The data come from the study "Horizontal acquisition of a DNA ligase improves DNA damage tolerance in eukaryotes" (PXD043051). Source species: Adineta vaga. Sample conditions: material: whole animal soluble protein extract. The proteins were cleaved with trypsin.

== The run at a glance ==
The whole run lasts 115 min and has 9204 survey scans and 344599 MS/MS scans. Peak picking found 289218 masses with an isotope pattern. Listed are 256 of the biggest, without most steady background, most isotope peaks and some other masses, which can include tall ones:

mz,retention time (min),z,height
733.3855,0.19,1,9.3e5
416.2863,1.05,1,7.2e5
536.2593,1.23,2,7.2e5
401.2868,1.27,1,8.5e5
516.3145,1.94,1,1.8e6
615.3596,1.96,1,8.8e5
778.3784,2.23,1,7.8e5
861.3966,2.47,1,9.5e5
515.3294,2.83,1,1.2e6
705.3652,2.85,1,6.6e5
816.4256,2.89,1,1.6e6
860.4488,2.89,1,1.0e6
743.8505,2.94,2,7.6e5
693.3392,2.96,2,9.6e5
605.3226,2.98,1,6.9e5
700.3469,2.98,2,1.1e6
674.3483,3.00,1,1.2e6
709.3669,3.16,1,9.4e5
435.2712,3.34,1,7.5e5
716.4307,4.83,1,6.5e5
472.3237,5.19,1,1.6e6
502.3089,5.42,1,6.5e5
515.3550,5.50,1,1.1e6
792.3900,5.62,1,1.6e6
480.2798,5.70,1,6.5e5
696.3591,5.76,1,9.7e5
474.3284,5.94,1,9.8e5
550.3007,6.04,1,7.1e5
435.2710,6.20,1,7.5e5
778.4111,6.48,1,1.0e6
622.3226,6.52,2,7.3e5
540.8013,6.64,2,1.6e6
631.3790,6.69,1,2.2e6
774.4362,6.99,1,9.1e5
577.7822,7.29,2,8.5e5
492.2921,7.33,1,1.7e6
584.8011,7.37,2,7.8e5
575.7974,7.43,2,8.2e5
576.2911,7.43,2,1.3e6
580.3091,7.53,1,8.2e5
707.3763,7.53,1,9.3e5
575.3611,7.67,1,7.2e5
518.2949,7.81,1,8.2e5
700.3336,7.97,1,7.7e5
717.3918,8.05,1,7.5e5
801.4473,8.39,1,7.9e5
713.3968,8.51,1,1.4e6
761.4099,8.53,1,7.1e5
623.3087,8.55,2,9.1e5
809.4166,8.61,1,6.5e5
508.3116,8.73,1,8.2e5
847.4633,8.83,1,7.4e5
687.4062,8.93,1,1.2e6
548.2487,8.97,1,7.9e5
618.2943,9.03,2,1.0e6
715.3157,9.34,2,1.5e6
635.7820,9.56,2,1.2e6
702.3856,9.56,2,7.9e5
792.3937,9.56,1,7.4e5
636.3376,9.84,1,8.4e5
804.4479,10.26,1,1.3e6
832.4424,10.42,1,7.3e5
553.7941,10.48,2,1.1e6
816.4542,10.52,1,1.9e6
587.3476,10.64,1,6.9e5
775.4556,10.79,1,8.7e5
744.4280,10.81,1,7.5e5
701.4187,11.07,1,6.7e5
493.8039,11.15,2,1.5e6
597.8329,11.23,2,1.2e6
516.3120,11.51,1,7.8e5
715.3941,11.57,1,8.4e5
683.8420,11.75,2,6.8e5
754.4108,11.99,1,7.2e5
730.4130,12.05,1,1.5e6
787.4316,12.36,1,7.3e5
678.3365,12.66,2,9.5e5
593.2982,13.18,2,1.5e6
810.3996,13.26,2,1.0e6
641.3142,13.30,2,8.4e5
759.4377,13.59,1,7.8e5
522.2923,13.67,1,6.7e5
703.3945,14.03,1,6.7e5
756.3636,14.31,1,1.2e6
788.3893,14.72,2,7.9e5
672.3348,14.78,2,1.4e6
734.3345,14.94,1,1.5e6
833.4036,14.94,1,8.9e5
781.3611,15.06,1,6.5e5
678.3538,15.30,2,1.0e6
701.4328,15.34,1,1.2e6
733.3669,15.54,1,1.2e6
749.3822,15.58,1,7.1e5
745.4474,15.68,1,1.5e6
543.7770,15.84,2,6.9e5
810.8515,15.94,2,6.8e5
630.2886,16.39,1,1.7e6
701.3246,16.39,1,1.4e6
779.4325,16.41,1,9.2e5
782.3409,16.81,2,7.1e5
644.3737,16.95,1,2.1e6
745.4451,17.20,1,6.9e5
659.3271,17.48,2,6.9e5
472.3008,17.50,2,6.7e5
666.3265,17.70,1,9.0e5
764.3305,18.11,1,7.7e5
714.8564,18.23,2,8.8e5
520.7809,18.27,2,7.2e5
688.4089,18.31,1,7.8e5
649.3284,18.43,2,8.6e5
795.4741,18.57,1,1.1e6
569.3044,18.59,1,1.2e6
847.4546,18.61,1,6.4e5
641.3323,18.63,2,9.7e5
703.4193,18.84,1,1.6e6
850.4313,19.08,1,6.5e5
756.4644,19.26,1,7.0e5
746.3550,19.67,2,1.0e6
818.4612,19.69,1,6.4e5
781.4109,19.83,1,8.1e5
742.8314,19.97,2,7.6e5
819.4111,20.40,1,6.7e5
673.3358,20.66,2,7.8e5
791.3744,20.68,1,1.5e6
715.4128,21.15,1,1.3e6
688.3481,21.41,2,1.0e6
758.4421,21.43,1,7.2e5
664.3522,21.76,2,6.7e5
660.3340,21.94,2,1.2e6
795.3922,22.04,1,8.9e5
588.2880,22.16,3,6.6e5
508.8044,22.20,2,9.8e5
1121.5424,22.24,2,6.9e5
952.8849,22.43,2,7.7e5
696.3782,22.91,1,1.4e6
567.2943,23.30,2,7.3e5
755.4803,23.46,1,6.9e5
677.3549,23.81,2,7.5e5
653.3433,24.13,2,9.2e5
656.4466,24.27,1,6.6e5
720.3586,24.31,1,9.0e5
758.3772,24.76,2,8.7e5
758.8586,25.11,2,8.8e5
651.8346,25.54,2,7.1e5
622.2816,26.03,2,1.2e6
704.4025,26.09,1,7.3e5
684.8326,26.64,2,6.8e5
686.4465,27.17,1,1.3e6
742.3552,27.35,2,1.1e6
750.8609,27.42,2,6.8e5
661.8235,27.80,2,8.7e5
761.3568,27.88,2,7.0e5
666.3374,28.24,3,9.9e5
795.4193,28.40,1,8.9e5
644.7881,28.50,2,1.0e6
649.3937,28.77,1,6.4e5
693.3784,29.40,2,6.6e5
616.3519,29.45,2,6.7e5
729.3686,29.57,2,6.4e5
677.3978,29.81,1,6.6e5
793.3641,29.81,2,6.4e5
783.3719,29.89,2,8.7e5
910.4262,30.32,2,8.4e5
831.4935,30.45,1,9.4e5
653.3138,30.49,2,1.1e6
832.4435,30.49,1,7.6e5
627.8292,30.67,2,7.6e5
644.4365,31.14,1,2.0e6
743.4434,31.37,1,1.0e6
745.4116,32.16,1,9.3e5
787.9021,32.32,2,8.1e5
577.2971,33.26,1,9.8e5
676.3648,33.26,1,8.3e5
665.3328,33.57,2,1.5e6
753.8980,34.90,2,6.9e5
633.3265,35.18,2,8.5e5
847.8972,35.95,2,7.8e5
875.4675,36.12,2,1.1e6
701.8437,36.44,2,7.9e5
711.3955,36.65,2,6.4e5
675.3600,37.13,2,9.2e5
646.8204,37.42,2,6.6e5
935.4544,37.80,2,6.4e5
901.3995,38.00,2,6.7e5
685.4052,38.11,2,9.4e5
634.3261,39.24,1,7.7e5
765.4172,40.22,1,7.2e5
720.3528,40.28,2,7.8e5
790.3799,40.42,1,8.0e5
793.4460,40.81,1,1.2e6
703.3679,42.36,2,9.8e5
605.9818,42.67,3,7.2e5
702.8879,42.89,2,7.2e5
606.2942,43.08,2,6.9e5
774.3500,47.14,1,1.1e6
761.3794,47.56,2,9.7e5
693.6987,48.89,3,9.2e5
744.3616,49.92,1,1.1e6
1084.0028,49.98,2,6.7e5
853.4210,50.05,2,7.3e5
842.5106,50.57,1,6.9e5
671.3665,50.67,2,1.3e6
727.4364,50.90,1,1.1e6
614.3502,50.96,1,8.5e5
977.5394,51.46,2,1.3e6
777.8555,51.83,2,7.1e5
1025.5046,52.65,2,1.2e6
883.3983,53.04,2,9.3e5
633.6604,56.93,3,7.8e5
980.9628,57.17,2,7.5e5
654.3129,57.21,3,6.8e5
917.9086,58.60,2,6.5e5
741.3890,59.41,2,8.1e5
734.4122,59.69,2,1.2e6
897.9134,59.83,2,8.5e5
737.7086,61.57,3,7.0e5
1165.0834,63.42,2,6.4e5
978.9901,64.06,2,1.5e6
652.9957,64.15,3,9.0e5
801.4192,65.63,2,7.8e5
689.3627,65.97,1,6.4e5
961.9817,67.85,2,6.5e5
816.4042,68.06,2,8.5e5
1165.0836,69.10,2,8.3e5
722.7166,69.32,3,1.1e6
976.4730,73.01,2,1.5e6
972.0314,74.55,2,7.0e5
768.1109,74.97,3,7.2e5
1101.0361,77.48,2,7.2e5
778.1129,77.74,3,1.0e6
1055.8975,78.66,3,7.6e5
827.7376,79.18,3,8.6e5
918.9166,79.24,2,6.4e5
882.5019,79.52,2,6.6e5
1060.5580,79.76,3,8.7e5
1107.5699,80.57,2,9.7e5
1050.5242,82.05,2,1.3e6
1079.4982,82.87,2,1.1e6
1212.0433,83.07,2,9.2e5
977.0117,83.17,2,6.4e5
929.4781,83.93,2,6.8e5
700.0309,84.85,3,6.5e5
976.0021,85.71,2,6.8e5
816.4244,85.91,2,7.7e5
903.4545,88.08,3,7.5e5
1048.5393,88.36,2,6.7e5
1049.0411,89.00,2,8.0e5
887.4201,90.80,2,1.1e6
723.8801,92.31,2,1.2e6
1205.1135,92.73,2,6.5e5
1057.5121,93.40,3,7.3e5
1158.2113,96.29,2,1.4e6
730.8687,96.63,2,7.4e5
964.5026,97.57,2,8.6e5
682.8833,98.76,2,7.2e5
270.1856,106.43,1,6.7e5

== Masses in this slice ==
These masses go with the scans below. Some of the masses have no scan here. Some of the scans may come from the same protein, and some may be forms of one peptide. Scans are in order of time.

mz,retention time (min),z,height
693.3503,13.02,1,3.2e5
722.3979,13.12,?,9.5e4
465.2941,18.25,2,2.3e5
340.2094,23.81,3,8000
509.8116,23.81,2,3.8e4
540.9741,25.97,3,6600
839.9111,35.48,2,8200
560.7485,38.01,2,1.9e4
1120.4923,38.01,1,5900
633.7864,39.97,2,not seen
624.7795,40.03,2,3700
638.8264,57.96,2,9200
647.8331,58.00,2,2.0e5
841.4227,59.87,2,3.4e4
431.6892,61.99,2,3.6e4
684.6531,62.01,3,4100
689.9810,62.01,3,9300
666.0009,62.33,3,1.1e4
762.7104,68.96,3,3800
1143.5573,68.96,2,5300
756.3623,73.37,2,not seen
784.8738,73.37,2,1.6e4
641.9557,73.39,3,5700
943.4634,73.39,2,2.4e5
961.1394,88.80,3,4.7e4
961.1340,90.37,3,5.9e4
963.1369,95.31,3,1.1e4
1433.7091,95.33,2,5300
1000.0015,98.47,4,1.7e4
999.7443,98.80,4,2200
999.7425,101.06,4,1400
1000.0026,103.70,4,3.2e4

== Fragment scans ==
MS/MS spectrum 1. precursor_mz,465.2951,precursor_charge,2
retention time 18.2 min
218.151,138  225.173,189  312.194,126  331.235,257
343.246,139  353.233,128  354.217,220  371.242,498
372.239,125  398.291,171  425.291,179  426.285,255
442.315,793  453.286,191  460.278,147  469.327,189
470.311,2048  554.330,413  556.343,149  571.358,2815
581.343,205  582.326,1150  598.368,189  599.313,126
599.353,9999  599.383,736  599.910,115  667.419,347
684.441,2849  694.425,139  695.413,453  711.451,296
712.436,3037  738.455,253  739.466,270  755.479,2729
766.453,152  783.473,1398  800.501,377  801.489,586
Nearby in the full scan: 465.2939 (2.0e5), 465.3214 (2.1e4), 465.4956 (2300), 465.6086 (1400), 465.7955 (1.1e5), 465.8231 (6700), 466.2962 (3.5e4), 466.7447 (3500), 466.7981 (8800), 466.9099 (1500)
Ion assignments:
599.353	b5
712.436	b6
684.441	a6
571.358	a5
755.479	a7
470.311	b4
783.473	b7
582.326	b5-NH3
442.315	a4
371.242	b3
695.413	b6-NH3
331.235	y3
354.217	b3-NH3
581.343	b5-H2O
453.286	b4-NH3
766.453	b7-NH3
460.278	y4
343.246	a3
694.425	b6-H2O
218.151	y2
353.233	b3-H2O
Interpretation: RLTVELAK [0.99]

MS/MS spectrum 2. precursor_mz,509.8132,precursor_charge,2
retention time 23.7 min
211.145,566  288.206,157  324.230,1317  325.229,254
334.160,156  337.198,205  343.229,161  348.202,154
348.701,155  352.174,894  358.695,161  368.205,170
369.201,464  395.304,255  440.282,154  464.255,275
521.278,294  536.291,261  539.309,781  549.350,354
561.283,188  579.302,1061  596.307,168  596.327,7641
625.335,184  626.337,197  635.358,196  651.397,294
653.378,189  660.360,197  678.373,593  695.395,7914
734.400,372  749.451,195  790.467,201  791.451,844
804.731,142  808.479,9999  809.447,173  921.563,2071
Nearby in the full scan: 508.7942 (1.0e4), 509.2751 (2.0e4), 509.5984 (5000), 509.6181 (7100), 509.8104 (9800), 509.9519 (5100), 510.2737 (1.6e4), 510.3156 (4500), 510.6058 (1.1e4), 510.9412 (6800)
Ion assignments:
808.479	y8
695.395	y7
596.327	y6
921.563	y9
324.230	b3
579.302	y6-NH3
352.174	y3-NH3
791.451	y8-NH3
539.309	y5
678.373	y7-NH3
211.145	b2
369.201	y3
348.202	y7²⁺
Interpretation: PILVGGIHGR [0.99]

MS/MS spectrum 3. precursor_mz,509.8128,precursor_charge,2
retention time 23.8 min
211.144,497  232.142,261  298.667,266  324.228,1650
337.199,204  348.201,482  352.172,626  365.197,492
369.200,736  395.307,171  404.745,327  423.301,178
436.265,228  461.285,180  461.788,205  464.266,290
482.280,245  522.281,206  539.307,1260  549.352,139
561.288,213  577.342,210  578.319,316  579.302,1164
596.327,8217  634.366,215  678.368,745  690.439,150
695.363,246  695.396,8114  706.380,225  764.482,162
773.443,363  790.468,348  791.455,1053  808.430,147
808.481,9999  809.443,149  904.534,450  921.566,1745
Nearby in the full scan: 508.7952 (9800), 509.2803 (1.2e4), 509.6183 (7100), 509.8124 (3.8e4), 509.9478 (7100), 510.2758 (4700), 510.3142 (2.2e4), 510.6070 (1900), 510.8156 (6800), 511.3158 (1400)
Same precursor as scan 2 and at about the same time. The peaks in common include scan 2's b3, y3, y5, y6, y7, y7²⁺, y8 and y9.
Ion assignments:
808.481	y8
596.327	y6
695.396	y7
921.566	y9
324.228	b3
539.307	y5
579.302	y6-NH3
791.455	y8-NH3
678.368	y7-NH3
369.200	y3
352.172	y3-NH3
211.144	b2
365.197	int GGIH
348.201	y7²⁺
904.534	y9-NH3
404.745	y8²⁺
298.667	y6²⁺
232.142	y2
482.280	y4
522.281	y5-NH3
461.788	y9²⁺+i
461.285	y9²⁺
423.301	b4
Interpretation: PILVGGIHGR [0.99]

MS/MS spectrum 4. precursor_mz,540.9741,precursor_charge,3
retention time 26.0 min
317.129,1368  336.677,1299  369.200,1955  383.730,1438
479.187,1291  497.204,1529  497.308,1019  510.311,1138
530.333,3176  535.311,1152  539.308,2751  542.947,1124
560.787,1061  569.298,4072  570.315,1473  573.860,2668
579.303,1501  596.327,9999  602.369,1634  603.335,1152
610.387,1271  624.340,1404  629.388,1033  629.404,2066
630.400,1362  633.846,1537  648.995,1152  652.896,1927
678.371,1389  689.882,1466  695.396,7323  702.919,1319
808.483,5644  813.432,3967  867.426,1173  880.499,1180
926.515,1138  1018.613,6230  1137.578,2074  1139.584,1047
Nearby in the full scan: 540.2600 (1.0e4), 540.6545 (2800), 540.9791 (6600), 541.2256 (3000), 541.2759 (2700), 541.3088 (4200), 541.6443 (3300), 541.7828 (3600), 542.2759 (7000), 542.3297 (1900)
Compared with scan 2, this peptide measures about 602.29 Da heavier. Shared peaks include that scan's y3, y5, y6, y7 and y8. Shifted by that mass: that scan's b2 to 813.432 (b8 here), b3 to 926.515 (b9 here).
Ion assignments:
596.327	y6
695.396	y7
1018.613	y10
808.483	y8
813.432	b8
539.308	y5
573.860	y11²⁺
369.200	y3
652.896	y13²⁺
602.369	y12²⁺
579.303	y6-NH3
570.315	b12²⁺
678.371	y7-NH3
317.129	b3
926.515	b9
Interpretation: GC[+57.0215]VTGKPILVGGIHGR [0.99]

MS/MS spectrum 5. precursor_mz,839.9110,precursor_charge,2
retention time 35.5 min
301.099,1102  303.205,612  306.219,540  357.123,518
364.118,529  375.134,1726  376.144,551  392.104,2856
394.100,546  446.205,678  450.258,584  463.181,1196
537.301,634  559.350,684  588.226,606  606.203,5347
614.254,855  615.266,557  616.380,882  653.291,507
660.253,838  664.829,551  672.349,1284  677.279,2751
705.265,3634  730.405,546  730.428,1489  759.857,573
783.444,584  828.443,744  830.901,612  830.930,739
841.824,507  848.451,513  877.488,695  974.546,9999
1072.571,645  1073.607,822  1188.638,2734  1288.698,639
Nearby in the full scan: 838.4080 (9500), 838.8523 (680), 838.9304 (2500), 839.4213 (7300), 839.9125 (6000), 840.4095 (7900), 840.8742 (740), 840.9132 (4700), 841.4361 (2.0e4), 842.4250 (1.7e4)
Ion assignments:
974.546	y10
606.203	b5
705.265	b6
392.104	b3
677.279	a6
1188.638	y12
375.134	int C[+57.0215]VD
730.428	y8
616.380	y6
1073.607	y11
877.488	y9
559.350	y5
537.301	y11²⁺
303.205	y3
830.901	precursor-H2O²⁺
364.118	a3
653.291	b12²⁺
Interpretation: C[+57.0215]AC[+57.0215]VDVPFGGGK[+57.0215]AGVK [0.65]

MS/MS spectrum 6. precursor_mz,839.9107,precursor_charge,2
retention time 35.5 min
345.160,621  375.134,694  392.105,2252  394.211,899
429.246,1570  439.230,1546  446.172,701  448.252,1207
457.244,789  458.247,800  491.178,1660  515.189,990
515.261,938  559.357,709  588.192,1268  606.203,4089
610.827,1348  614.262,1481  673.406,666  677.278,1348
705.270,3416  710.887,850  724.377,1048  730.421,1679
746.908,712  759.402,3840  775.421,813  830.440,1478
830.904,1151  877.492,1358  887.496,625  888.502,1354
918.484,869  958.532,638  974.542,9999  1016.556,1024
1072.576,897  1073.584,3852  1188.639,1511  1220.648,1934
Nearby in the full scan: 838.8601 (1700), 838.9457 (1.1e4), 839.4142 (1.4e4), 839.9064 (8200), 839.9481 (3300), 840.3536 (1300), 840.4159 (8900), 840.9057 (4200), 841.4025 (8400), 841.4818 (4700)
Ion assignments:
974.542	y10
606.203	b5
705.270	b6
392.105	b3
730.421	y8
491.178	b4
1188.639	y12
877.492	y9
677.278	a6
588.192	b5-H2O
830.904	precursor-H2O²⁺
724.377	y14²⁺
559.357	y5
446.172	int AC[+57.0215]VD
375.134	int C[+57.0215]VD
673.406	y7
Interpretation: C[+57.0215]AC[+57.0215]VDVPFGGGK[+57.0215]AGVK [0.65]

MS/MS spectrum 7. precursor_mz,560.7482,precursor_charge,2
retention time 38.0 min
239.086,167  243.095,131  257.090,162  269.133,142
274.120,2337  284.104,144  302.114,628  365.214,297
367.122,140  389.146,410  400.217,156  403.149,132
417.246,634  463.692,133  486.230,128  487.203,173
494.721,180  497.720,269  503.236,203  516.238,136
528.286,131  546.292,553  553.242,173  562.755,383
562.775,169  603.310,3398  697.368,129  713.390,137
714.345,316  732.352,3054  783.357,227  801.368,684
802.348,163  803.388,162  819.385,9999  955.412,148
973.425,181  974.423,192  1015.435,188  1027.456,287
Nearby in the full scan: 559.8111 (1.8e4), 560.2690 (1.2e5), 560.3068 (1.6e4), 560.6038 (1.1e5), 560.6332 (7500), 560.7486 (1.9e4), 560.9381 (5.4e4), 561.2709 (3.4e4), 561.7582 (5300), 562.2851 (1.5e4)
Ion assignments:
819.385	y7
603.310	y5
732.352	y6
274.120	a2
801.368	y7-H2O
417.246	y3
302.114	b2
546.292	y4
389.146	b3
714.345	y6-H2O
503.236	y8²⁺
494.721	y8-NH3²⁺
400.217	y3-NH3
284.104	b2-H2O
403.149	int SEGE
Interpretation: DWSEGELER [0.98]

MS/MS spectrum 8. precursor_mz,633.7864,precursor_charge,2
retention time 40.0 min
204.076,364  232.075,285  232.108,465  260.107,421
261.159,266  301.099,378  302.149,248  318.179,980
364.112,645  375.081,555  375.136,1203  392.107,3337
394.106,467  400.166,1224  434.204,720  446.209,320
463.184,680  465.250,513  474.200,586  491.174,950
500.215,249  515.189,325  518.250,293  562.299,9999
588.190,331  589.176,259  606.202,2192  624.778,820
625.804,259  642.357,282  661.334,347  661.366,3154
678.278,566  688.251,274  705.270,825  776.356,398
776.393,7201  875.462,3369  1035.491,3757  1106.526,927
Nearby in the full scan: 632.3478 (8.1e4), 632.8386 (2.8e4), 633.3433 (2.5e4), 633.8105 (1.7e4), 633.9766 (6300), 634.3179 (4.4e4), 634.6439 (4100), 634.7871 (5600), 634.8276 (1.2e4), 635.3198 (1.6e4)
Ion assignments:
562.299	y6
776.393	y8
1035.491	y10
875.462	y9
392.107	b3
661.366	y7
606.202	b5
375.136	int C[+57.0215]VD
318.179	y4
491.174	b4
1106.526	y11
705.270	b6
624.778	precursor-H2O²⁺
364.112	a3
474.200	int C[+57.0215]VDV
465.250	y5
260.107	int C[+57.0215]V
588.190	b5-H2O
518.250	y10²⁺
232.075	b2
261.159	y3
302.149	int PFG
Interpretation: C[+57.0215]AC[+57.0215]VDVPFGGGK [0.99]

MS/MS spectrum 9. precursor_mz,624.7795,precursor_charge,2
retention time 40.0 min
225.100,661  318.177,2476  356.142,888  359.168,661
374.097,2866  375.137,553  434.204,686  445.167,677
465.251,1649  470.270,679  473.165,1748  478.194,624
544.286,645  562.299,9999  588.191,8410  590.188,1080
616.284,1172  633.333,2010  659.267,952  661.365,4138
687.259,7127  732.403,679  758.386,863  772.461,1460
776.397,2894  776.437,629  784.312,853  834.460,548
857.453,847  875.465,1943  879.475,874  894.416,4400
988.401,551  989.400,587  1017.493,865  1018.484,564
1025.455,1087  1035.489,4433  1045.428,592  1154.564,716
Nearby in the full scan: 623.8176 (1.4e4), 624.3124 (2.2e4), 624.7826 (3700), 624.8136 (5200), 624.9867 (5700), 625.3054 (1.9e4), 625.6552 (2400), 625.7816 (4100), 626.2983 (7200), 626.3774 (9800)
Ion assignments: nothing assigned
Interpretation: not identified

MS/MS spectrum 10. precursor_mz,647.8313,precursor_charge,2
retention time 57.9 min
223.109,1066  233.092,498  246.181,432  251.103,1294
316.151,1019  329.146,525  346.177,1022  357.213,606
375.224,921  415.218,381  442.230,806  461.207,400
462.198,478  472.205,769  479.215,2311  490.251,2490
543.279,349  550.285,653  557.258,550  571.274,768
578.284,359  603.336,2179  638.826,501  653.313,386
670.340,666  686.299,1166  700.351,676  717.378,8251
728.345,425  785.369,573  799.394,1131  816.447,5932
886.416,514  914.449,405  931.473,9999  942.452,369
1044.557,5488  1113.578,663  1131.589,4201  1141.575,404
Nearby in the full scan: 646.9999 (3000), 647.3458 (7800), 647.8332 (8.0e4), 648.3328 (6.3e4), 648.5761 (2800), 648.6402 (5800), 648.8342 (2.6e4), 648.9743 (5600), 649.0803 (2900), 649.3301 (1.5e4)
Ion assignments:
931.473	y8
717.378	y6
816.447	y7
1044.557	y9
1131.589	y10
490.251	y4
479.215	b4
603.336	y5
251.103	b2
223.109	a2
346.177	b3-H2O
316.151	int SLD
375.224	y3
442.230	int LDVN
472.205	int NLDE
700.351	y6-NH3
1113.578	y10-H2O
550.285	a5
357.213	y3-H2O
329.146	int DVN
638.826	precursor-H2O²⁺
233.092	b2-H2O
246.181	y2
914.449	y8-NH3
461.207	b4-H2O
415.218	int SLDV
578.284	b5
Interpretation: YSLDVNLDEVK [0.99]

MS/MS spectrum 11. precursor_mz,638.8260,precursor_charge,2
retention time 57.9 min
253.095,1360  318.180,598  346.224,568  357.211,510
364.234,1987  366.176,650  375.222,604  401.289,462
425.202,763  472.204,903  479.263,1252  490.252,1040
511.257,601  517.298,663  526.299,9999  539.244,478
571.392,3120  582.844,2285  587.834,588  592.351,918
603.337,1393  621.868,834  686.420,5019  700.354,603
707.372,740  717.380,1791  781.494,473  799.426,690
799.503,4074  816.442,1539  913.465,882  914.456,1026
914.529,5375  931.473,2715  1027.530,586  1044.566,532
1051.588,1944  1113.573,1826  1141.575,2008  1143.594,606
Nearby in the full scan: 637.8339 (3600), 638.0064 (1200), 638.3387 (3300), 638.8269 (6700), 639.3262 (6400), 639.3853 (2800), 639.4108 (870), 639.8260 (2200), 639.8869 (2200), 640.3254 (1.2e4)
Relative to scan 10, the neutral mass is about 18.01 Da lighter. Recurring here: that scan's y3, y4, y5, y6, y7, y8 and y9. Moved by the same mass: scan 10's y10 to 1113.573.
Ion assignments:
931.473	y8
1113.573	y10
717.380	y6
816.442	y7
603.337	y5
490.252	y4
914.456	y8-NH3
472.204	int NLDE
913.465	y8-H2O
799.426	y7-NH3
375.222	y3
700.354	y6-NH3
318.180	a3
1027.530	y9-NH3
1044.566	y9
357.211	y3-H2O
Interpretation: YS[-18.0106]LDVNLDEVK [0.90]

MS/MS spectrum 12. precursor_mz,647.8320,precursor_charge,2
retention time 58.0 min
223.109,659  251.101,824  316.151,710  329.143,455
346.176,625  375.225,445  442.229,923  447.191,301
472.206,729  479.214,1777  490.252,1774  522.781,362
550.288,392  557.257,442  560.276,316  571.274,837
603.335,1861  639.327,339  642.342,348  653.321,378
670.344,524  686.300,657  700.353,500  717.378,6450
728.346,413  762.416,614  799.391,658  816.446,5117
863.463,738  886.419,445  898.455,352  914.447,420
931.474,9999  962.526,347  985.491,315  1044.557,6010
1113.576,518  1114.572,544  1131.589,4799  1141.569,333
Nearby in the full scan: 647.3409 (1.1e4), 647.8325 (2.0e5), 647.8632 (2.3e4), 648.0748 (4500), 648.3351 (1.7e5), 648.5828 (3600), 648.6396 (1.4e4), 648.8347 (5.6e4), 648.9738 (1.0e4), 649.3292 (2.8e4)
Same precursor as scan 10 and at about the same time. Shared peaks include that scan's y3, y4, y5, y6, y7, y8, y9 and y10.
Ion assignments:
931.474	y8
717.378	y6
1044.557	y9
816.446	y7
1131.589	y10
603.335	y5
479.214	b4
490.252	y4
442.229	int LDVN
251.101	b2
472.206	int NLDE
316.151	int SLD
223.109	a2
346.176	b3-H2O
1114.572	y10-NH3
1113.576	y10-H2O
700.353	y6-NH3
329.143	int DVN
375.225	y3
914.447	y8-NH3
522.781	y9²⁺
560.276	b5-H2O
Interpretation: YSLDVNLDEVK [0.99]

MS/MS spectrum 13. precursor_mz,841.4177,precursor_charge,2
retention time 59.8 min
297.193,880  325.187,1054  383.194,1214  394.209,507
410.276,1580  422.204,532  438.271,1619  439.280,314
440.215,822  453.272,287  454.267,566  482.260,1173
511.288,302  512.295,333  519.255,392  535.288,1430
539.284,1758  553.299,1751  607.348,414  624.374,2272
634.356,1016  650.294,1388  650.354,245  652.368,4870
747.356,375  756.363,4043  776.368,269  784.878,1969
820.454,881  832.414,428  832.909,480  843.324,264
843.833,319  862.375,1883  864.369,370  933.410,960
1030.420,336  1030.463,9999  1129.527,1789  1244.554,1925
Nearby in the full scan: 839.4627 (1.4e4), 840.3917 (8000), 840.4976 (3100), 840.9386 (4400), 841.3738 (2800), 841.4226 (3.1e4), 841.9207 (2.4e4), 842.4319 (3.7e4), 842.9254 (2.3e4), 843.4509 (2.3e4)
Ion assignments:
1030.463	y10
652.368	b7
756.363	y15²⁺
624.374	a7
784.878	y16²⁺
1244.554	y12
862.375	y8
1129.527	y11
553.299	b6
438.271	b5
410.276	a5
535.288	b6-H2O
650.294	y6
383.194	int PGID
482.260	int PGIDV
325.187	b4
634.356	b7-H2O
933.410	y9
820.454	b9
297.193	a4
832.909	precursor-NH3²⁺
832.414	precursor-H2O²⁺
519.255	y5
747.356	y15-H2O²⁺
Interpretation: IGPGIDVPAPDMGTGER [0.99]

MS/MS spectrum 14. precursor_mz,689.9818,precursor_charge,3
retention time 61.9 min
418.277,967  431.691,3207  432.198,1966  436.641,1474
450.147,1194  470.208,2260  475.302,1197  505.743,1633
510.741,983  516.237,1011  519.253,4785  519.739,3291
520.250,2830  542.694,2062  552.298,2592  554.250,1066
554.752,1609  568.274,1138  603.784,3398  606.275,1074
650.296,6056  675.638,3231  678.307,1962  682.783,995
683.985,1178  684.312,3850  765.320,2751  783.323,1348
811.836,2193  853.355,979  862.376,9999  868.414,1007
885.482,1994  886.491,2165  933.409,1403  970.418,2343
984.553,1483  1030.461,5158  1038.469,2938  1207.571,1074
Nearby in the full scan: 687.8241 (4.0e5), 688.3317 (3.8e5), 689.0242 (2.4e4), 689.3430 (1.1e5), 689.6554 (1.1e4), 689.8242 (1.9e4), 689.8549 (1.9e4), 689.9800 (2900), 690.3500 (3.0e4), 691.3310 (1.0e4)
Ion assignments:
650.296	y6
519.253	y5
684.312	precursor-NH3³⁺
970.418	y19²⁺
811.836	y16²⁺
886.491	b9+i
885.482	b9
984.553	b10
933.409	y18-NH3²⁺
783.323	y15²⁺
683.985	precursor-H2O³⁺
Interpretation: KGFIGPGIDVP[+15.9949]APDMGTGER with a calcium ion in place of two protons (+37.947 Da) (unlocalised) [0.20]; alternatively KGFIGPGIDVPAP[+15.9949]DMGTGER + a calcium ion in place of two protons (+37.947 Da) (site open) [0.20]
These differ only in where the modification sits.

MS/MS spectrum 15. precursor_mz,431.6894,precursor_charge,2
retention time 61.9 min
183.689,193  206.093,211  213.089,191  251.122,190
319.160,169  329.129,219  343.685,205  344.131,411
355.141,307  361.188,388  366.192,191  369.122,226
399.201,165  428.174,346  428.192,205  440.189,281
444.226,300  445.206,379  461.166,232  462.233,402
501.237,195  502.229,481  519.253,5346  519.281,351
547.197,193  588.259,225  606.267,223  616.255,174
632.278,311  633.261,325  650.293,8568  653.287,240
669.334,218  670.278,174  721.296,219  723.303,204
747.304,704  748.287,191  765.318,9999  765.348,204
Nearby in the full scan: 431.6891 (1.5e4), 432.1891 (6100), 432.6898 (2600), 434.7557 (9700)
Ion assignments:
765.318	y7
650.293	y6
519.253	y5
747.304	y7-H2O
502.229	y5-NH3
344.131	b3
462.233	y4
361.188	y3
445.206	y4-NH3
633.261	y6-NH3
632.278	y6-H2O
444.226	y4-H2O
501.237	y5-H2O
213.089	b2
748.287	y7-NH3
251.122	y5-H2O²⁺
Interpretation: PDMGTGER [0.99]

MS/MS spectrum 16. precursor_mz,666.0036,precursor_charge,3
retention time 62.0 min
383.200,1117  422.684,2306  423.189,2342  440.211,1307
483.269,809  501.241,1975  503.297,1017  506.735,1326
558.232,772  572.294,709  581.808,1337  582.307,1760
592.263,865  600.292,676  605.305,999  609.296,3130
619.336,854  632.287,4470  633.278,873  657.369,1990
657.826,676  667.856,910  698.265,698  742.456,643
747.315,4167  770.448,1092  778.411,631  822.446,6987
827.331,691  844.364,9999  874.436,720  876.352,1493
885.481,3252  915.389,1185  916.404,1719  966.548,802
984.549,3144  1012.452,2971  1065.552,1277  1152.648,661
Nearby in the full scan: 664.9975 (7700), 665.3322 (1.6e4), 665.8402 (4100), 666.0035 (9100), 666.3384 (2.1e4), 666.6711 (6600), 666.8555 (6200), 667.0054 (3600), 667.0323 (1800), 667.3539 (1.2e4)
Ion assignments:
844.364	y8
632.287	y6
747.315	y7
885.481	b9
984.549	b10
1012.452	y10
423.189	y8²⁺+i
422.684	y8²⁺
657.369	b7
501.241	y5
506.735	y10²⁺
915.389	y9
770.448	b8
503.297	b5
966.548	b10-H2O
827.331	y8-NH3
1152.648	b12
742.456	a8
Interpretation: KGFIGPGIDVPAPDMGT[-18.0106]GER [0.55]; alternatively KGFIGPGIDVPAPDMGTGE[-18.0106]R [0.30]
These differ only in where the modification sits.

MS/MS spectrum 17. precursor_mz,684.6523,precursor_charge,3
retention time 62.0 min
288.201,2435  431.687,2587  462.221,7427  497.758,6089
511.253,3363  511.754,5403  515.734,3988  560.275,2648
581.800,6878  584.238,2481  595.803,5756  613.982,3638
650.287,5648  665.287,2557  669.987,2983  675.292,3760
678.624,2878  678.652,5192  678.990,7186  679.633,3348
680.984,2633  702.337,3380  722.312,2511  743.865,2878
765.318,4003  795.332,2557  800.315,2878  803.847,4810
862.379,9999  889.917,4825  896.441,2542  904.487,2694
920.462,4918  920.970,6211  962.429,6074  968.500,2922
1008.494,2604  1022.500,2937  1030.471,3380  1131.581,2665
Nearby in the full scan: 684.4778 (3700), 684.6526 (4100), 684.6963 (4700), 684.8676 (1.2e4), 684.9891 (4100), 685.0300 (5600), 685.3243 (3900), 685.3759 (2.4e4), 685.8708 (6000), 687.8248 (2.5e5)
Ion assignments:
862.379	y8
462.221	b9²⁺
678.990	precursor-NH3³⁺
962.429	y19²⁺
595.803	b12²⁺
650.287	y6
511.754	b10²⁺
678.652	precursor-H2O³⁺
803.847	y16²⁺
765.318	y7
515.734	y10²⁺
1030.471	y10
1022.500	b10
560.275	b11²⁺
431.687	y8²⁺
795.332	y16-NH3²⁺
Interpretation: KGFIGPGIDVPAPDMGTGER with a calcium ion in place of two protons (+37.947 Da); the site is not settled [0.40]

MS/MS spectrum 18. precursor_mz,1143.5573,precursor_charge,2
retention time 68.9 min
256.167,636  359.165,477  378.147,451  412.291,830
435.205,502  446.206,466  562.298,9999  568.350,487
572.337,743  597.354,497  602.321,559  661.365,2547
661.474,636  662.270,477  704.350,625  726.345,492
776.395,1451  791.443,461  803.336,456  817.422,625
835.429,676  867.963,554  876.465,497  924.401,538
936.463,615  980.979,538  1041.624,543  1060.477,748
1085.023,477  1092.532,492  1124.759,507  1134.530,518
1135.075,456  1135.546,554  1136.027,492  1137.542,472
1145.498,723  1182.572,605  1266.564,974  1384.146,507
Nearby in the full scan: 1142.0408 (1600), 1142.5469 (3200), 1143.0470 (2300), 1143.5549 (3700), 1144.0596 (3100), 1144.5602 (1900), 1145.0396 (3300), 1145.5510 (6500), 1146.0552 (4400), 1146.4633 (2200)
Ion assignments:
562.298	y6
661.365	y7
776.395	y8
1266.564	y12
835.429	b8
256.167	b3
817.422	b8-H2O
726.345	y13²⁺
Interpretation: ALAALMTYK[+57.0215]C[+57.0215]AC[+57.0215]VDVPFGGGK [0.40]

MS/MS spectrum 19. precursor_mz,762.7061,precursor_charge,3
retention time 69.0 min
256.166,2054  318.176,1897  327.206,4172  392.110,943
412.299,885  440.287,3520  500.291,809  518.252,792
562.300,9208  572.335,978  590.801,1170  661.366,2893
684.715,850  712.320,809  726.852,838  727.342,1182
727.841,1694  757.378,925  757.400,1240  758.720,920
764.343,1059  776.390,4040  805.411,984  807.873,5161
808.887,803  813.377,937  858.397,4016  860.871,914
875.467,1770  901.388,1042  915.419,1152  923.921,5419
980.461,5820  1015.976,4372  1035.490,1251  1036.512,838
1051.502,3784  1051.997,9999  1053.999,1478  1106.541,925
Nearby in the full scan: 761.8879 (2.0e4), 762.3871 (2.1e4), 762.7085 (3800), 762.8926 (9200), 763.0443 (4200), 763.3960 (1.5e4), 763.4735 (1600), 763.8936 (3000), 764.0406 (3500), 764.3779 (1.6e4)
Compared with scan 8, this peptide measures about 1019.54 Da heavier. Recurring here: that scan's y4, y6, y7, y8, y9, y10, y10²⁺ and y11.
Ion assignments:
562.300	y6
980.461	y17²⁺
923.921	y16²⁺
807.873	y14²⁺
1015.976	y18²⁺
327.206	b4
776.390	y8
858.397	y15²⁺
1051.502	y19²⁺
440.287	b5
661.366	y7
256.166	b3
318.176	y4
875.467	y9
1035.490	y10
590.801	b10²⁺
915.419	y16-NH3²⁺
813.377	b14²⁺
1106.541	y11
518.252	y10²⁺
Interpretation: ALAALMTYK[+57.0215]C[+57.0215]AC[+57.0215]VDVPFGGGK [0.70]

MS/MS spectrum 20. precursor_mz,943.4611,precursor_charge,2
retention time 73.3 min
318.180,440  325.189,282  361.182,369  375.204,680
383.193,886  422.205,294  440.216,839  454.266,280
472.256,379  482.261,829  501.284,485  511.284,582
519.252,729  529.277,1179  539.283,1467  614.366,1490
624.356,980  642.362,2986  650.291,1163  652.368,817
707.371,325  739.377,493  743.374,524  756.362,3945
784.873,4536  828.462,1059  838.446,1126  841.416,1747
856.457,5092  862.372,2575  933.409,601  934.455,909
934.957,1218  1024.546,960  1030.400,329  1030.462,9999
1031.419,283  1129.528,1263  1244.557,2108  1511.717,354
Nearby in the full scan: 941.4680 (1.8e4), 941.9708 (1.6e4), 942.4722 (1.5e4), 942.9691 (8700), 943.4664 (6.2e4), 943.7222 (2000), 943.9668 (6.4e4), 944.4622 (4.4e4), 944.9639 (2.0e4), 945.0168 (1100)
Relative to scan 13, this peptide measures about 204.09 Da heavier. Recurring here: that scan's y6, y8, y9, y10, y11, y12, y15²⁺ and y16²⁺. Moved by the same mass: scan 13's b4 to 529.277 (b6 here), b5 to 642.362 (b7 here), b7 to 856.457 (b9 here), b9 to 1024.546 (b11 here).
Ion assignments:
1030.462	y10
856.457	b9
784.873	y16²⁺
756.362	y15²⁺
642.362	b7
862.372	y8
1244.557	y12
841.416	y17²⁺
614.366	a7
1129.528	y11
934.957	precursor-H2O²⁺+i
529.277	b6
650.291	y6
838.446	b9-H2O
828.462	a9
624.356	b7-H2O
1024.546	b11
934.455	precursor-H2O²⁺
383.193	int PGID
482.261	int PGIDV
519.252	y5
375.204	b4
933.409	y9
739.377	b8-H2O
501.284	a6
318.180	b3
472.256	b5
361.182	y3
1511.717	y15
325.189	int IGPG
Interpretation: GFIGPGIDVPAPDMGTGER [0.99]

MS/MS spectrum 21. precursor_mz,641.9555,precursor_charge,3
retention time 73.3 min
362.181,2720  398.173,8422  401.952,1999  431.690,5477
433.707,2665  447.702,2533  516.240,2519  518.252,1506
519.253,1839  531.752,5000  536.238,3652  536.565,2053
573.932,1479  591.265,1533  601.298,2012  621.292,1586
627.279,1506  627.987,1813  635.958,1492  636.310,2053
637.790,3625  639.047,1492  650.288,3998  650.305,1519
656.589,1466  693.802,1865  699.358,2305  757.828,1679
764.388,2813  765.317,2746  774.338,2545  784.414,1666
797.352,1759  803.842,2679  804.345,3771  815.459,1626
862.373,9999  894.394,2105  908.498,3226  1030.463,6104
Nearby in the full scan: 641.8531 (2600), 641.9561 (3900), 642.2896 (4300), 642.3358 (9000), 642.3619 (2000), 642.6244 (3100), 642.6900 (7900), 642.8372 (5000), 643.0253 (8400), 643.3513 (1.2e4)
Ion assignments:
862.373	y8
1030.463	y10
431.690	y8²⁺
650.288	y6
804.345	y16²⁺+i
765.317	y7
803.842	y16²⁺
894.394	b9
519.253	y5
635.958	precursor-H2O³⁺
Interpretation: GFIGPGIDVPAPDMGTGER plus a calcium ion in place of two protons (+37.947 Da), site not determined [0.40]

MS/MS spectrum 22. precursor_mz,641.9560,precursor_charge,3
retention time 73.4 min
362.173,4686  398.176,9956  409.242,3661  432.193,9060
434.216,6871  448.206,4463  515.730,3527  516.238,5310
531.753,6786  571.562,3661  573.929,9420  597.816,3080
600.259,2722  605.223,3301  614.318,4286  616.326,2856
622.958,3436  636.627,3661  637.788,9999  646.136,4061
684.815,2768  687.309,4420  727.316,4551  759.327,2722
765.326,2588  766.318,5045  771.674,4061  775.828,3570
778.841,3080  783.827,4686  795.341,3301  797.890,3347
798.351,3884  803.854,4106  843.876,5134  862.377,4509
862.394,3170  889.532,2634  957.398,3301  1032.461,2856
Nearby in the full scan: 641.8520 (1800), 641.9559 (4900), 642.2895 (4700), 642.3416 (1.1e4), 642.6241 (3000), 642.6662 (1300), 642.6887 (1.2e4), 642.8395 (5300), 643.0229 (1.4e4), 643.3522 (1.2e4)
Ion assignments:
573.929	y17³⁺
862.377	y8
803.854	y16²⁺
622.958	y18³⁺
795.341	b8
765.326	y7
Interpretation: GFIGPGIDVPAPDMGTGER with a calcium ion in place of two protons (+37.947 Da); the site is not settled [0.40]

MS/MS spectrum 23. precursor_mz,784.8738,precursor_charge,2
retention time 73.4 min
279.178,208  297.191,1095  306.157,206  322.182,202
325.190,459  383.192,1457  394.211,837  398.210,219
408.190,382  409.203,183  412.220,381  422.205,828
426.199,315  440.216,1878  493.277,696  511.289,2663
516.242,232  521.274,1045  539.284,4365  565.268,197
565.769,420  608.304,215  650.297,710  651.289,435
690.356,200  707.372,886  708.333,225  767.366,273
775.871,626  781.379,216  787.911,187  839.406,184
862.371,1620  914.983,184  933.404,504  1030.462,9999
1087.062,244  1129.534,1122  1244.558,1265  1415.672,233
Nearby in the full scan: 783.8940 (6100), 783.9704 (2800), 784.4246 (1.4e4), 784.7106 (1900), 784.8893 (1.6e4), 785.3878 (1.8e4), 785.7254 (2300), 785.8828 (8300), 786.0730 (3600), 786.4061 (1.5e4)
Relative to scan 13, this peptide measures about 113.09 Da lighter. Shared peaks include that scan's y6, y8, y9, y10, y11 and y12. Shifted by that mass: that scan's b5 to 325.190 (b4 here), b6 to 440.216 (b5 here), b7 to 539.284 (b6 here), b9 to 707.372 (b8 here).
Ion assignments:
1030.462	y10
539.284	b6
511.289	a6
440.216	b5
862.371	y8
383.192	int PGID
1244.558	y12
1129.534	y11
297.191	a4
521.274	b6-H2O
707.372	b8
422.205	b5-H2O
650.297	y6
775.871	precursor-H2O²⁺
933.404	y9
325.190	b4
412.220	a5
565.268	y11²⁺
Interpretation: GPGIDVPAPDMGTGER [0.90]

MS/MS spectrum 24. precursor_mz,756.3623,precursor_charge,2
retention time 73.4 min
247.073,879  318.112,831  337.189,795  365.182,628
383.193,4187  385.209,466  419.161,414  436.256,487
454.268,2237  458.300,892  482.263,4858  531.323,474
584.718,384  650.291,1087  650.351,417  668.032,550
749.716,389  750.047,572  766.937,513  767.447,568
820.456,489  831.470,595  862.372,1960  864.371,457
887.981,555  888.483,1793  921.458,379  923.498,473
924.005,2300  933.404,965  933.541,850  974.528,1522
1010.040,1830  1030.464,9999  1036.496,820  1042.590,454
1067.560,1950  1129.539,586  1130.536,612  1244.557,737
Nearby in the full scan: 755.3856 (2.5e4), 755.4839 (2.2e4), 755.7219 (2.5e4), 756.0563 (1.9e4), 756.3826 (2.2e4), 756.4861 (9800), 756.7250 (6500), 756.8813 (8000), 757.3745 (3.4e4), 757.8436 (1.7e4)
Relative to scan 23, the neutral mass is about 57.02 Da lighter. Shared peaks include that scan's y6, y8, y9, y10, y11 and y12. Moved by the same mass: scan 23's b5 to 383.193 (b4 here), b6 to 482.263 (b5 here), b8 to 650.351 (b7 here).
Ion assignments:
1030.464	y10
482.263	b5
383.193	b4
454.268	a5
862.372	y8
650.291	y6
933.404	y9
247.073	int DM
1244.557	y12
365.182	b4-H2O
1130.536	y11+i
1129.539	y11
385.209	int GIDV
650.351	b7
Interpretation: PGIDVPAPDMGTGER [0.90]

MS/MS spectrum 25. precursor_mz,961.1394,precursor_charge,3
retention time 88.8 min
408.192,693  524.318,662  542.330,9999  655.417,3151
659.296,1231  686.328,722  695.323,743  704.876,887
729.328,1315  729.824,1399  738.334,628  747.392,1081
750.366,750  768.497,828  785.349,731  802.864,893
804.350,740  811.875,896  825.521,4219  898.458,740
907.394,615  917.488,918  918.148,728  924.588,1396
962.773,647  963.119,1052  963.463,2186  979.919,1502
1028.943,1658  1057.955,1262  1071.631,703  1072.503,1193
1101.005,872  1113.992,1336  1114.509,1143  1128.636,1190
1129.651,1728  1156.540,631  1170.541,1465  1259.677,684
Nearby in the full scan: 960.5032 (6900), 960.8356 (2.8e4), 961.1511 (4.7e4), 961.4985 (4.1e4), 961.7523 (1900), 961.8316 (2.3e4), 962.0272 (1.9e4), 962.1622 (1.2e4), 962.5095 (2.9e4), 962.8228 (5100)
Ion assignments:
542.330	y6
825.521	y9
655.417	y7
1028.943	b19²⁺
1170.541	b22²⁺
729.824	b14-NH3²⁺
924.588	y10
1113.992	b21²⁺
729.328	b14-H2O²⁺
659.296	b12²⁺
1128.636	y12
747.392	y15²⁺
811.875	b15²⁺
802.864	b15-H2O²⁺
768.497	y8
1071.631	y11
1259.677	y13
738.334	b14²⁺
Interpretation: GLYHGVDNFANEASFMGM[+15.9949]VGLLPGLAGK [0.85]

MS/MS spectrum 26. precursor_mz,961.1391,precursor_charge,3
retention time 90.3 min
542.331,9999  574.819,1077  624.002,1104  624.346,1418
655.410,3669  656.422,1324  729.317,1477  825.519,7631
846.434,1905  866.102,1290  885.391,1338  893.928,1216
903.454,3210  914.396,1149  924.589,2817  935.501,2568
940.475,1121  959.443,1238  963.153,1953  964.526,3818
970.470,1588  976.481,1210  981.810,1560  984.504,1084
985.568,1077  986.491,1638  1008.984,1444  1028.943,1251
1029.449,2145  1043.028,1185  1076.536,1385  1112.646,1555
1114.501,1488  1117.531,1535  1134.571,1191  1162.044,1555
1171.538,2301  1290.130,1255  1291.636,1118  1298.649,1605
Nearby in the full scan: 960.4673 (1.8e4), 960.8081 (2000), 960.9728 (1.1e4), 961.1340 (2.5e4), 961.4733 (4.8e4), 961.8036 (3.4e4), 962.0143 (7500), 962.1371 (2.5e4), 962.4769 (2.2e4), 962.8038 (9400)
Same precursor as scan 25, but 2 min later. A modification may sit on another residue here, which would move the fragments between the two sites. Shared peaks include scan 25's b19²⁺, y6, y7, y9 and y10.
Ion assignments:
542.331	y6
825.519	y9
655.410	y7
924.589	y10
1029.449	b19²⁺+i
1112.646	y12
1162.044	b22-NH3²⁺
729.317	b14-H2O²⁺
885.391	b16²⁺
1028.943	b19²⁺
Interpretation: GLYHGVDNFANEASFM[+15.9949]GMVGLLPGLAGK [0.60]

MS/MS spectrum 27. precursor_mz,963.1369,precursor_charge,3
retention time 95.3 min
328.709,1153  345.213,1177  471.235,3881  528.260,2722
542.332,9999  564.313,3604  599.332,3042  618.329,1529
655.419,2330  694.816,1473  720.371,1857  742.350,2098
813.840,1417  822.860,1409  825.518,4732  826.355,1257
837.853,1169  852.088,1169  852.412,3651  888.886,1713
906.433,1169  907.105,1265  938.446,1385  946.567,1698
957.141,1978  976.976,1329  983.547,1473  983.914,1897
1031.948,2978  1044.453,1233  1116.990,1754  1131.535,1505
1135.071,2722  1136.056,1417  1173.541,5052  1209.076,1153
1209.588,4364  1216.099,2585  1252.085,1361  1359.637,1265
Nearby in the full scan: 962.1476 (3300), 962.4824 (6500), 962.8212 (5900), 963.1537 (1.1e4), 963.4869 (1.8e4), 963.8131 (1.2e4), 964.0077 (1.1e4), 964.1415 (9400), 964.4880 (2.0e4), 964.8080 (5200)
Ion assignments:
542.332	y6
1173.541	b22²⁺
825.518	y9
471.235	b4
1031.948	b19²⁺
528.260	b5
655.419	y7
742.350	b7
957.141	precursor-H2O³⁺
1116.990	b21²⁺
813.840	b15-H2O²⁺
822.860	b15²⁺
906.433	y26³⁺
1209.076	y24²⁺
Interpretation: GLYHGVDNFANEASFMGMVGLLPGLAGK with a sodium ion in place of a proton (+21.982 Da); the site is not settled [0.40]

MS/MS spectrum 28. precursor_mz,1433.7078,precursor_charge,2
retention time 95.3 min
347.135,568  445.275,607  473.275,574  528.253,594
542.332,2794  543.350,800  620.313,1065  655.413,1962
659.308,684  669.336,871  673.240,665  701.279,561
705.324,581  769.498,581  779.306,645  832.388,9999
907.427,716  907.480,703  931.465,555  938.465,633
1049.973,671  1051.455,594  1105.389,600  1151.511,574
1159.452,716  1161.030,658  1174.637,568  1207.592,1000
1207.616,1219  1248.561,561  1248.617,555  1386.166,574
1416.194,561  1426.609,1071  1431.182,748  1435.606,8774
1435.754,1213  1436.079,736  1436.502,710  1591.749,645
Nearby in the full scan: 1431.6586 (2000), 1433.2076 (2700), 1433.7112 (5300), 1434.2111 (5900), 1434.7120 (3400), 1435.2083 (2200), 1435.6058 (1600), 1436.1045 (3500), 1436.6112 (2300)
Ion assignments:
542.332	y6
655.413	y7
445.275	y5
528.253	b5
Interpretation: GLYHGVDNFANEASFMGMVGLLPGLAGK picked at isotope +1 [0.50]; alternatively GLYHGVDN[+0.9840]FANEASFMGMVGLLPGLAGK [0.05]; alternatively GLYHGVDNFAN[+0.9840]EASFMGMVGLLPGLAGK [0.05]
Either deamidation, or the instrument picked a heavier isotope.

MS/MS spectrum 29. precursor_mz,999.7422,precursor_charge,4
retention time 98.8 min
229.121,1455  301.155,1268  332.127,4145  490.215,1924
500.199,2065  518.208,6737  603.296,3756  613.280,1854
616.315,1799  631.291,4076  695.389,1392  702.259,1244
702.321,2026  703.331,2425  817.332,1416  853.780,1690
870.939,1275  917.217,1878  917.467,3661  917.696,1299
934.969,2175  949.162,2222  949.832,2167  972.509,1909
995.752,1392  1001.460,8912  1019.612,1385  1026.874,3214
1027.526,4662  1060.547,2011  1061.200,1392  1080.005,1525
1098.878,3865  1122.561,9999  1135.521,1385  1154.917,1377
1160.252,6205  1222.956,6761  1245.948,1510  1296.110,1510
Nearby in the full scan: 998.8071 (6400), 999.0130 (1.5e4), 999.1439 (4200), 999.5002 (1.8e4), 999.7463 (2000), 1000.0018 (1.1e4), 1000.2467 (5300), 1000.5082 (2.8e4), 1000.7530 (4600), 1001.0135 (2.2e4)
Ion assignments:
1122.561	y32³⁺
518.208	b4
1160.252	y33³⁺
332.127	b3
631.291	b5
1098.878	y31³⁺
603.296	a5
1026.874	y29³⁺
500.199	b4-H2O
702.321	b6
1060.547	y30³⁺
490.215	a4
972.509	y28³⁺
613.280	b5-H2O
1245.948	y35³⁺
695.389	y7
Interpretation: EMAWIADTYASTVGWEEIHANGC[+57.0215]VTGKPILVGGIHGR [0.90]

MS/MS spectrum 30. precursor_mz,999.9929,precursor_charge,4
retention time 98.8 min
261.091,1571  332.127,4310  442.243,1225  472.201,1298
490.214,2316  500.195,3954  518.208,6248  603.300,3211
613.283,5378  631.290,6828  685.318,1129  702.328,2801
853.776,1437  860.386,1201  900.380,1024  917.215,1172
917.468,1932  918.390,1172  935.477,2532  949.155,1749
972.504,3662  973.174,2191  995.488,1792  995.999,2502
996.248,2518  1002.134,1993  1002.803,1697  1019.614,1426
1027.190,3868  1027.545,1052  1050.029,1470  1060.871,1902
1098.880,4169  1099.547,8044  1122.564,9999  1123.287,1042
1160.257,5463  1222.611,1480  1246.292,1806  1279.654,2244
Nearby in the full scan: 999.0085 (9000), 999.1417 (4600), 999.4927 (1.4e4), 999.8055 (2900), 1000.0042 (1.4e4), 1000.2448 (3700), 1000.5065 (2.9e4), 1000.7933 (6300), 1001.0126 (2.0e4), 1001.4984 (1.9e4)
Ion assignments:
631.290	b5
518.208	b4
613.283	b5-H2O
332.127	b3
500.195	b4-H2O
1027.190	y29³⁺
603.300	a5
702.328	b6
490.214	a4
1279.654	y24²⁺
917.468	y34⁴⁺+i
1060.871	y30³⁺
1246.292	y35³⁺
995.488	precursor-H2O⁴⁺
949.155	y27³⁺
261.091	b2
1222.611	y34³⁺
442.243	int AWIA
917.215	y34⁴⁺
Interpretation: EMAWIADTYASTVGWEEIHAN[+0.9840]GC[+57.0215]VTGKPILVGGIHGR [0.40]

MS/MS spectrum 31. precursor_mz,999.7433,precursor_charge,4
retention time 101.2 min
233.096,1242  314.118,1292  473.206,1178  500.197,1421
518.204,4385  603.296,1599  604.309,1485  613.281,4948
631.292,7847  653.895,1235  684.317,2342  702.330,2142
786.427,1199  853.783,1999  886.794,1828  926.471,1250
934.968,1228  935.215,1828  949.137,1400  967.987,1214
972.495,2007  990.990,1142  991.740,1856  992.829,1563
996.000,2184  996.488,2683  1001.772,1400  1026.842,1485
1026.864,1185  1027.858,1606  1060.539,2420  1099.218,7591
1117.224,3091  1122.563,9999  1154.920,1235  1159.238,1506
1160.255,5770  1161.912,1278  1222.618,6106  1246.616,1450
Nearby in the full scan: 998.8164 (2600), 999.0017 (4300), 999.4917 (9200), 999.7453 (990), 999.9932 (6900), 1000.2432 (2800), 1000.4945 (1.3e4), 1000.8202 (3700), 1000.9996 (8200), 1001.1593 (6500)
Same precursor as scan 29, but 2 min later. Recurring here: scan 29's b4, b5, b6, y28³⁺, y29³⁺, y30³⁺, y32³⁺ and y33³⁺.
Ion assignments:
1122.563	y32³⁺
631.292	b5
1160.255	y33³⁺
613.281	b5-H2O
518.204	b4
1060.539	y30³⁺
684.317	b6-H2O
702.330	b6
972.495	y28³⁺
603.296	a5
500.197	b4-H2O
314.118	b3-H2O
233.096	a2
1026.864	y29³⁺
Interpretation: EMAWIADTYASTVGWEEIHANGC[+57.0215]VTGKPILVGGIHGR [0.60]

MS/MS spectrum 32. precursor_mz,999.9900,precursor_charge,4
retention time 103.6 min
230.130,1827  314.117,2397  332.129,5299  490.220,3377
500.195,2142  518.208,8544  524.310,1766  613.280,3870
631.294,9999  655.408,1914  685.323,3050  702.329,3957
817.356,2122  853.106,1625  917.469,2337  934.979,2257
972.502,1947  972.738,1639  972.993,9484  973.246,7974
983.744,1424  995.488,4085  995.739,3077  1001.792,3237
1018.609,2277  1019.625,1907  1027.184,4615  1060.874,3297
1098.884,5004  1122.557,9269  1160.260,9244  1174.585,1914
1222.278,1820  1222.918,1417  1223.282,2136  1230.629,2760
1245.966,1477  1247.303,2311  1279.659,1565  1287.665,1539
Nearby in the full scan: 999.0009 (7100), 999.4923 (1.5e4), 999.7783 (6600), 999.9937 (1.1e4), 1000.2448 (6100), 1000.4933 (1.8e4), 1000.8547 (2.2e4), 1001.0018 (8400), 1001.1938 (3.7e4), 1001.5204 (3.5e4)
Relative to scan 29, this peptide measures about 0.99 Da heavier. The peaks in common include that scan's b3, b4, b5 and b6. Shifted by that mass, divided by the ion's charge: scan 29's y29³⁺ to 1027.184, y30³⁺ to 1060.874.
Ion assignments:
631.294	b5
518.208	b4
332.129	b3
1027.184	y29³⁺
995.488	precursor-H2O⁴⁺
702.329	b6
613.280	b5-H2O
1060.874	y30³⁺
995.739	precursor-NH3⁴⁺
314.117	b3-H2O
1018.609	y10
500.195	b4-H2O
817.356	b7
972.502	y19²⁺
1279.659	y24²⁺
Interpretation: EMAWIADTYASTVGWEEIHAN[+0.9840]GC[+57.0215]VTGKPILVGGIHGR [0.70]

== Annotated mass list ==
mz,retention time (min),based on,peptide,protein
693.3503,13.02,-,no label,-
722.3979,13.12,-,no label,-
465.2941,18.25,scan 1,RLTVELAK,glutamate dehydrogenase [NAD(P)(+)] (A0A813XEH8)
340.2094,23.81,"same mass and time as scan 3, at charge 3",PILVGGIHGR,glutamate dehydrogenase [NAD(P)(+)] (A0A813XEH8)
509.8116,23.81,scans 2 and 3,PILVGGIHGR,glutamate dehydrogenase [NAD(P)(+)] (A0A813XEH8)
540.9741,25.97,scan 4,GC[+57.0215]VTGKPILVGGIHGR,glutamate dehydrogenase [NAD(P)(+)] (A0A813XEH8)
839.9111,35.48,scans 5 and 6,C[+57.0215]AC[+57.0215]VDVPFGGGK[+57.0215]AGVK (uncertain),"glutamate dehydrogenase [NAD(P)(+)] (A0A813XEH8), if the peptide is right"
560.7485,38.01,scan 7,DWSEGELER,glutamate dehydrogenase [NAD(P)(+)] (A0A813XEH8)
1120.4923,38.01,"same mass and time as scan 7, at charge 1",DWSEGELER,glutamate dehydrogenase [NAD(P)(+)] (A0A813XEH8)
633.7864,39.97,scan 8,C[+57.0215]AC[+57.0215]VDVPFGGGK,glutamate dehydrogenase [NAD(P)(+)] (A0A813XEH8)
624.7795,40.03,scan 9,no label,-
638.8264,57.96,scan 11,YS[-18.0106]LDVNLDEVK,glutamate dehydrogenase [NAD(P)(+)] (A0A813XEH8)
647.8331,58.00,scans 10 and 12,YSLDVNLDEVK,glutamate dehydrogenase [NAD(P)(+)] (A0A813XEH8)
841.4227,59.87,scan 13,IGPGIDVPAPDMGTGER,glutamate dehydrogenase [NAD(P)(+)] (A0A813XEH8)
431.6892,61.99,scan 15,PDMGTGER,glutamate dehydrogenase [NAD(P)(+)] (A0A813XEH8)
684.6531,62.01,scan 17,"KGFIGPGIDVPAPDMGTGER, carrying a calcium ion in place of two protons (+37.947 Da) at an undetermined site (only a guess)","glutamate dehydrogenase [NAD(P)(+)] (A0A813XEH8), if the peptide is right"
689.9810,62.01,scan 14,KGFIGPGIDVP[+15.9949]APDMGTGER + a calcium ion in place of two protons (+37.947 Da) (site open) (only a guess),"glutamate dehydrogenase [NAD(P)(+)] (A0A813XEH8), if the peptide is right"
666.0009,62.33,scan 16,KGFIGPGIDVPAPDMGT[-18.0106]GER (site uncertain),glutamate dehydrogenase [NAD(P)(+)] (A0A813XEH8)
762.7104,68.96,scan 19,ALAALMTYK[+57.0215]C[+57.0215]AC[+57.0215]VDVPFGGGK (uncertain),"glutamate dehydrogenase [NAD(P)(+)] (A0A813XEH8), if the peptide is right"
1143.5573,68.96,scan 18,ALAALMTYK[+57.0215]C[+57.0215]AC[+57.0215]VDVPFGGGK (only a guess),"glutamate dehydrogenase [NAD(P)(+)] (A0A813XEH8), if the peptide is right"
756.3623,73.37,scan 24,PGIDVPAPDMGTGER,glutamate dehydrogenase [NAD(P)(+)] (A0A813XEH8)
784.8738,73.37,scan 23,GPGIDVPAPDMGTGER,glutamate dehydrogenase [NAD(P)(+)] (A0A813XEH8)
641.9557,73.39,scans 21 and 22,"GFIGPGIDVPAPDMGTGER, carrying a calcium ion in place of two protons (+37.947 Da) at an undetermined site (only a guess)","glutamate dehydrogenase [NAD(P)(+)] (A0A813XEH8), if the peptide is right"
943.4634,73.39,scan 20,GFIGPGIDVPAPDMGTGER,glutamate dehydrogenase [NAD(P)(+)] (A0A813XEH8)
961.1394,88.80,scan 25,GLYHGVDNFANEASFMGM[+15.9949]VGLLPGLAGK,glutamate dehydrogenase [NAD(P)(+)] (A0A813XEH8)
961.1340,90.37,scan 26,GLYHGVDNFANEASFM[+15.9949]GMVGLLPGLAGK (uncertain),"glutamate dehydrogenase [NAD(P)(+)] (A0A813XEH8), if the peptide is right"
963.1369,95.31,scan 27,"GLYHGVDNFANEASFMGMVGLLPGLAGK plus a sodium ion in place of a proton (+21.982 Da), site not determined (only a guess)","glutamate dehydrogenase [NAD(P)(+)] (A0A813XEH8), if the peptide is right"
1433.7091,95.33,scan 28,GLYHGVDNFANEASFMGMVGLLPGLAGK picked at isotope +1 (only a guess),"glutamate dehydrogenase [NAD(P)(+)] (A0A813XEH8), if the peptide is right"
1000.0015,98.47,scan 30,EMAWIADTYASTVGWEEIHAN[+0.9840]GC[+57.0215]VTGKPILVGGIHGR (only a guess),"glutamate dehydrogenase [NAD(P)(+)] (A0A813XEH8), if the peptide is right"
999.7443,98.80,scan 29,EMAWIADTYASTVGWEEIHANGC[+57.0215]VTGKPILVGGIHGR,glutamate dehydrogenase [NAD(P)(+)] (A0A813XEH8)
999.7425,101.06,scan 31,EMAWIADTYASTVGWEEIHANGC[+57.0215]VTGKPILVGGIHGR (uncertain),"glutamate dehydrogenase [NAD(P)(+)] (A0A813XEH8), if the peptide is right"
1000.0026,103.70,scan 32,EMAWIADTYASTVGWEEIHAN[+0.9840]GC[+57.0215]VTGKPILVGGIHGR (uncertain),"glutamate dehydrogenase [NAD(P)(+)] (A0A813XEH8), if the peptide is right"

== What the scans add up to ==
- Scans 1, 2, 3, 4, 7, 8, 10, 11, 12, 13, 15, 16, 20, 23, 24, 25 and 29: 14 peptides of glutamate dehydrogenase [NAD(P)(+)] (EDS130_LOCUS8213, A0A813XEH8, Adineta ricciae). These scans cover residues 132-142, 152-163, 172-180, 184-248 and 255-282 of its 543 residues. Scans 5, 6, 14, 17, 18, 19, 21, 22, 26, 27, 28, 30, 31 and 32 may belong here too.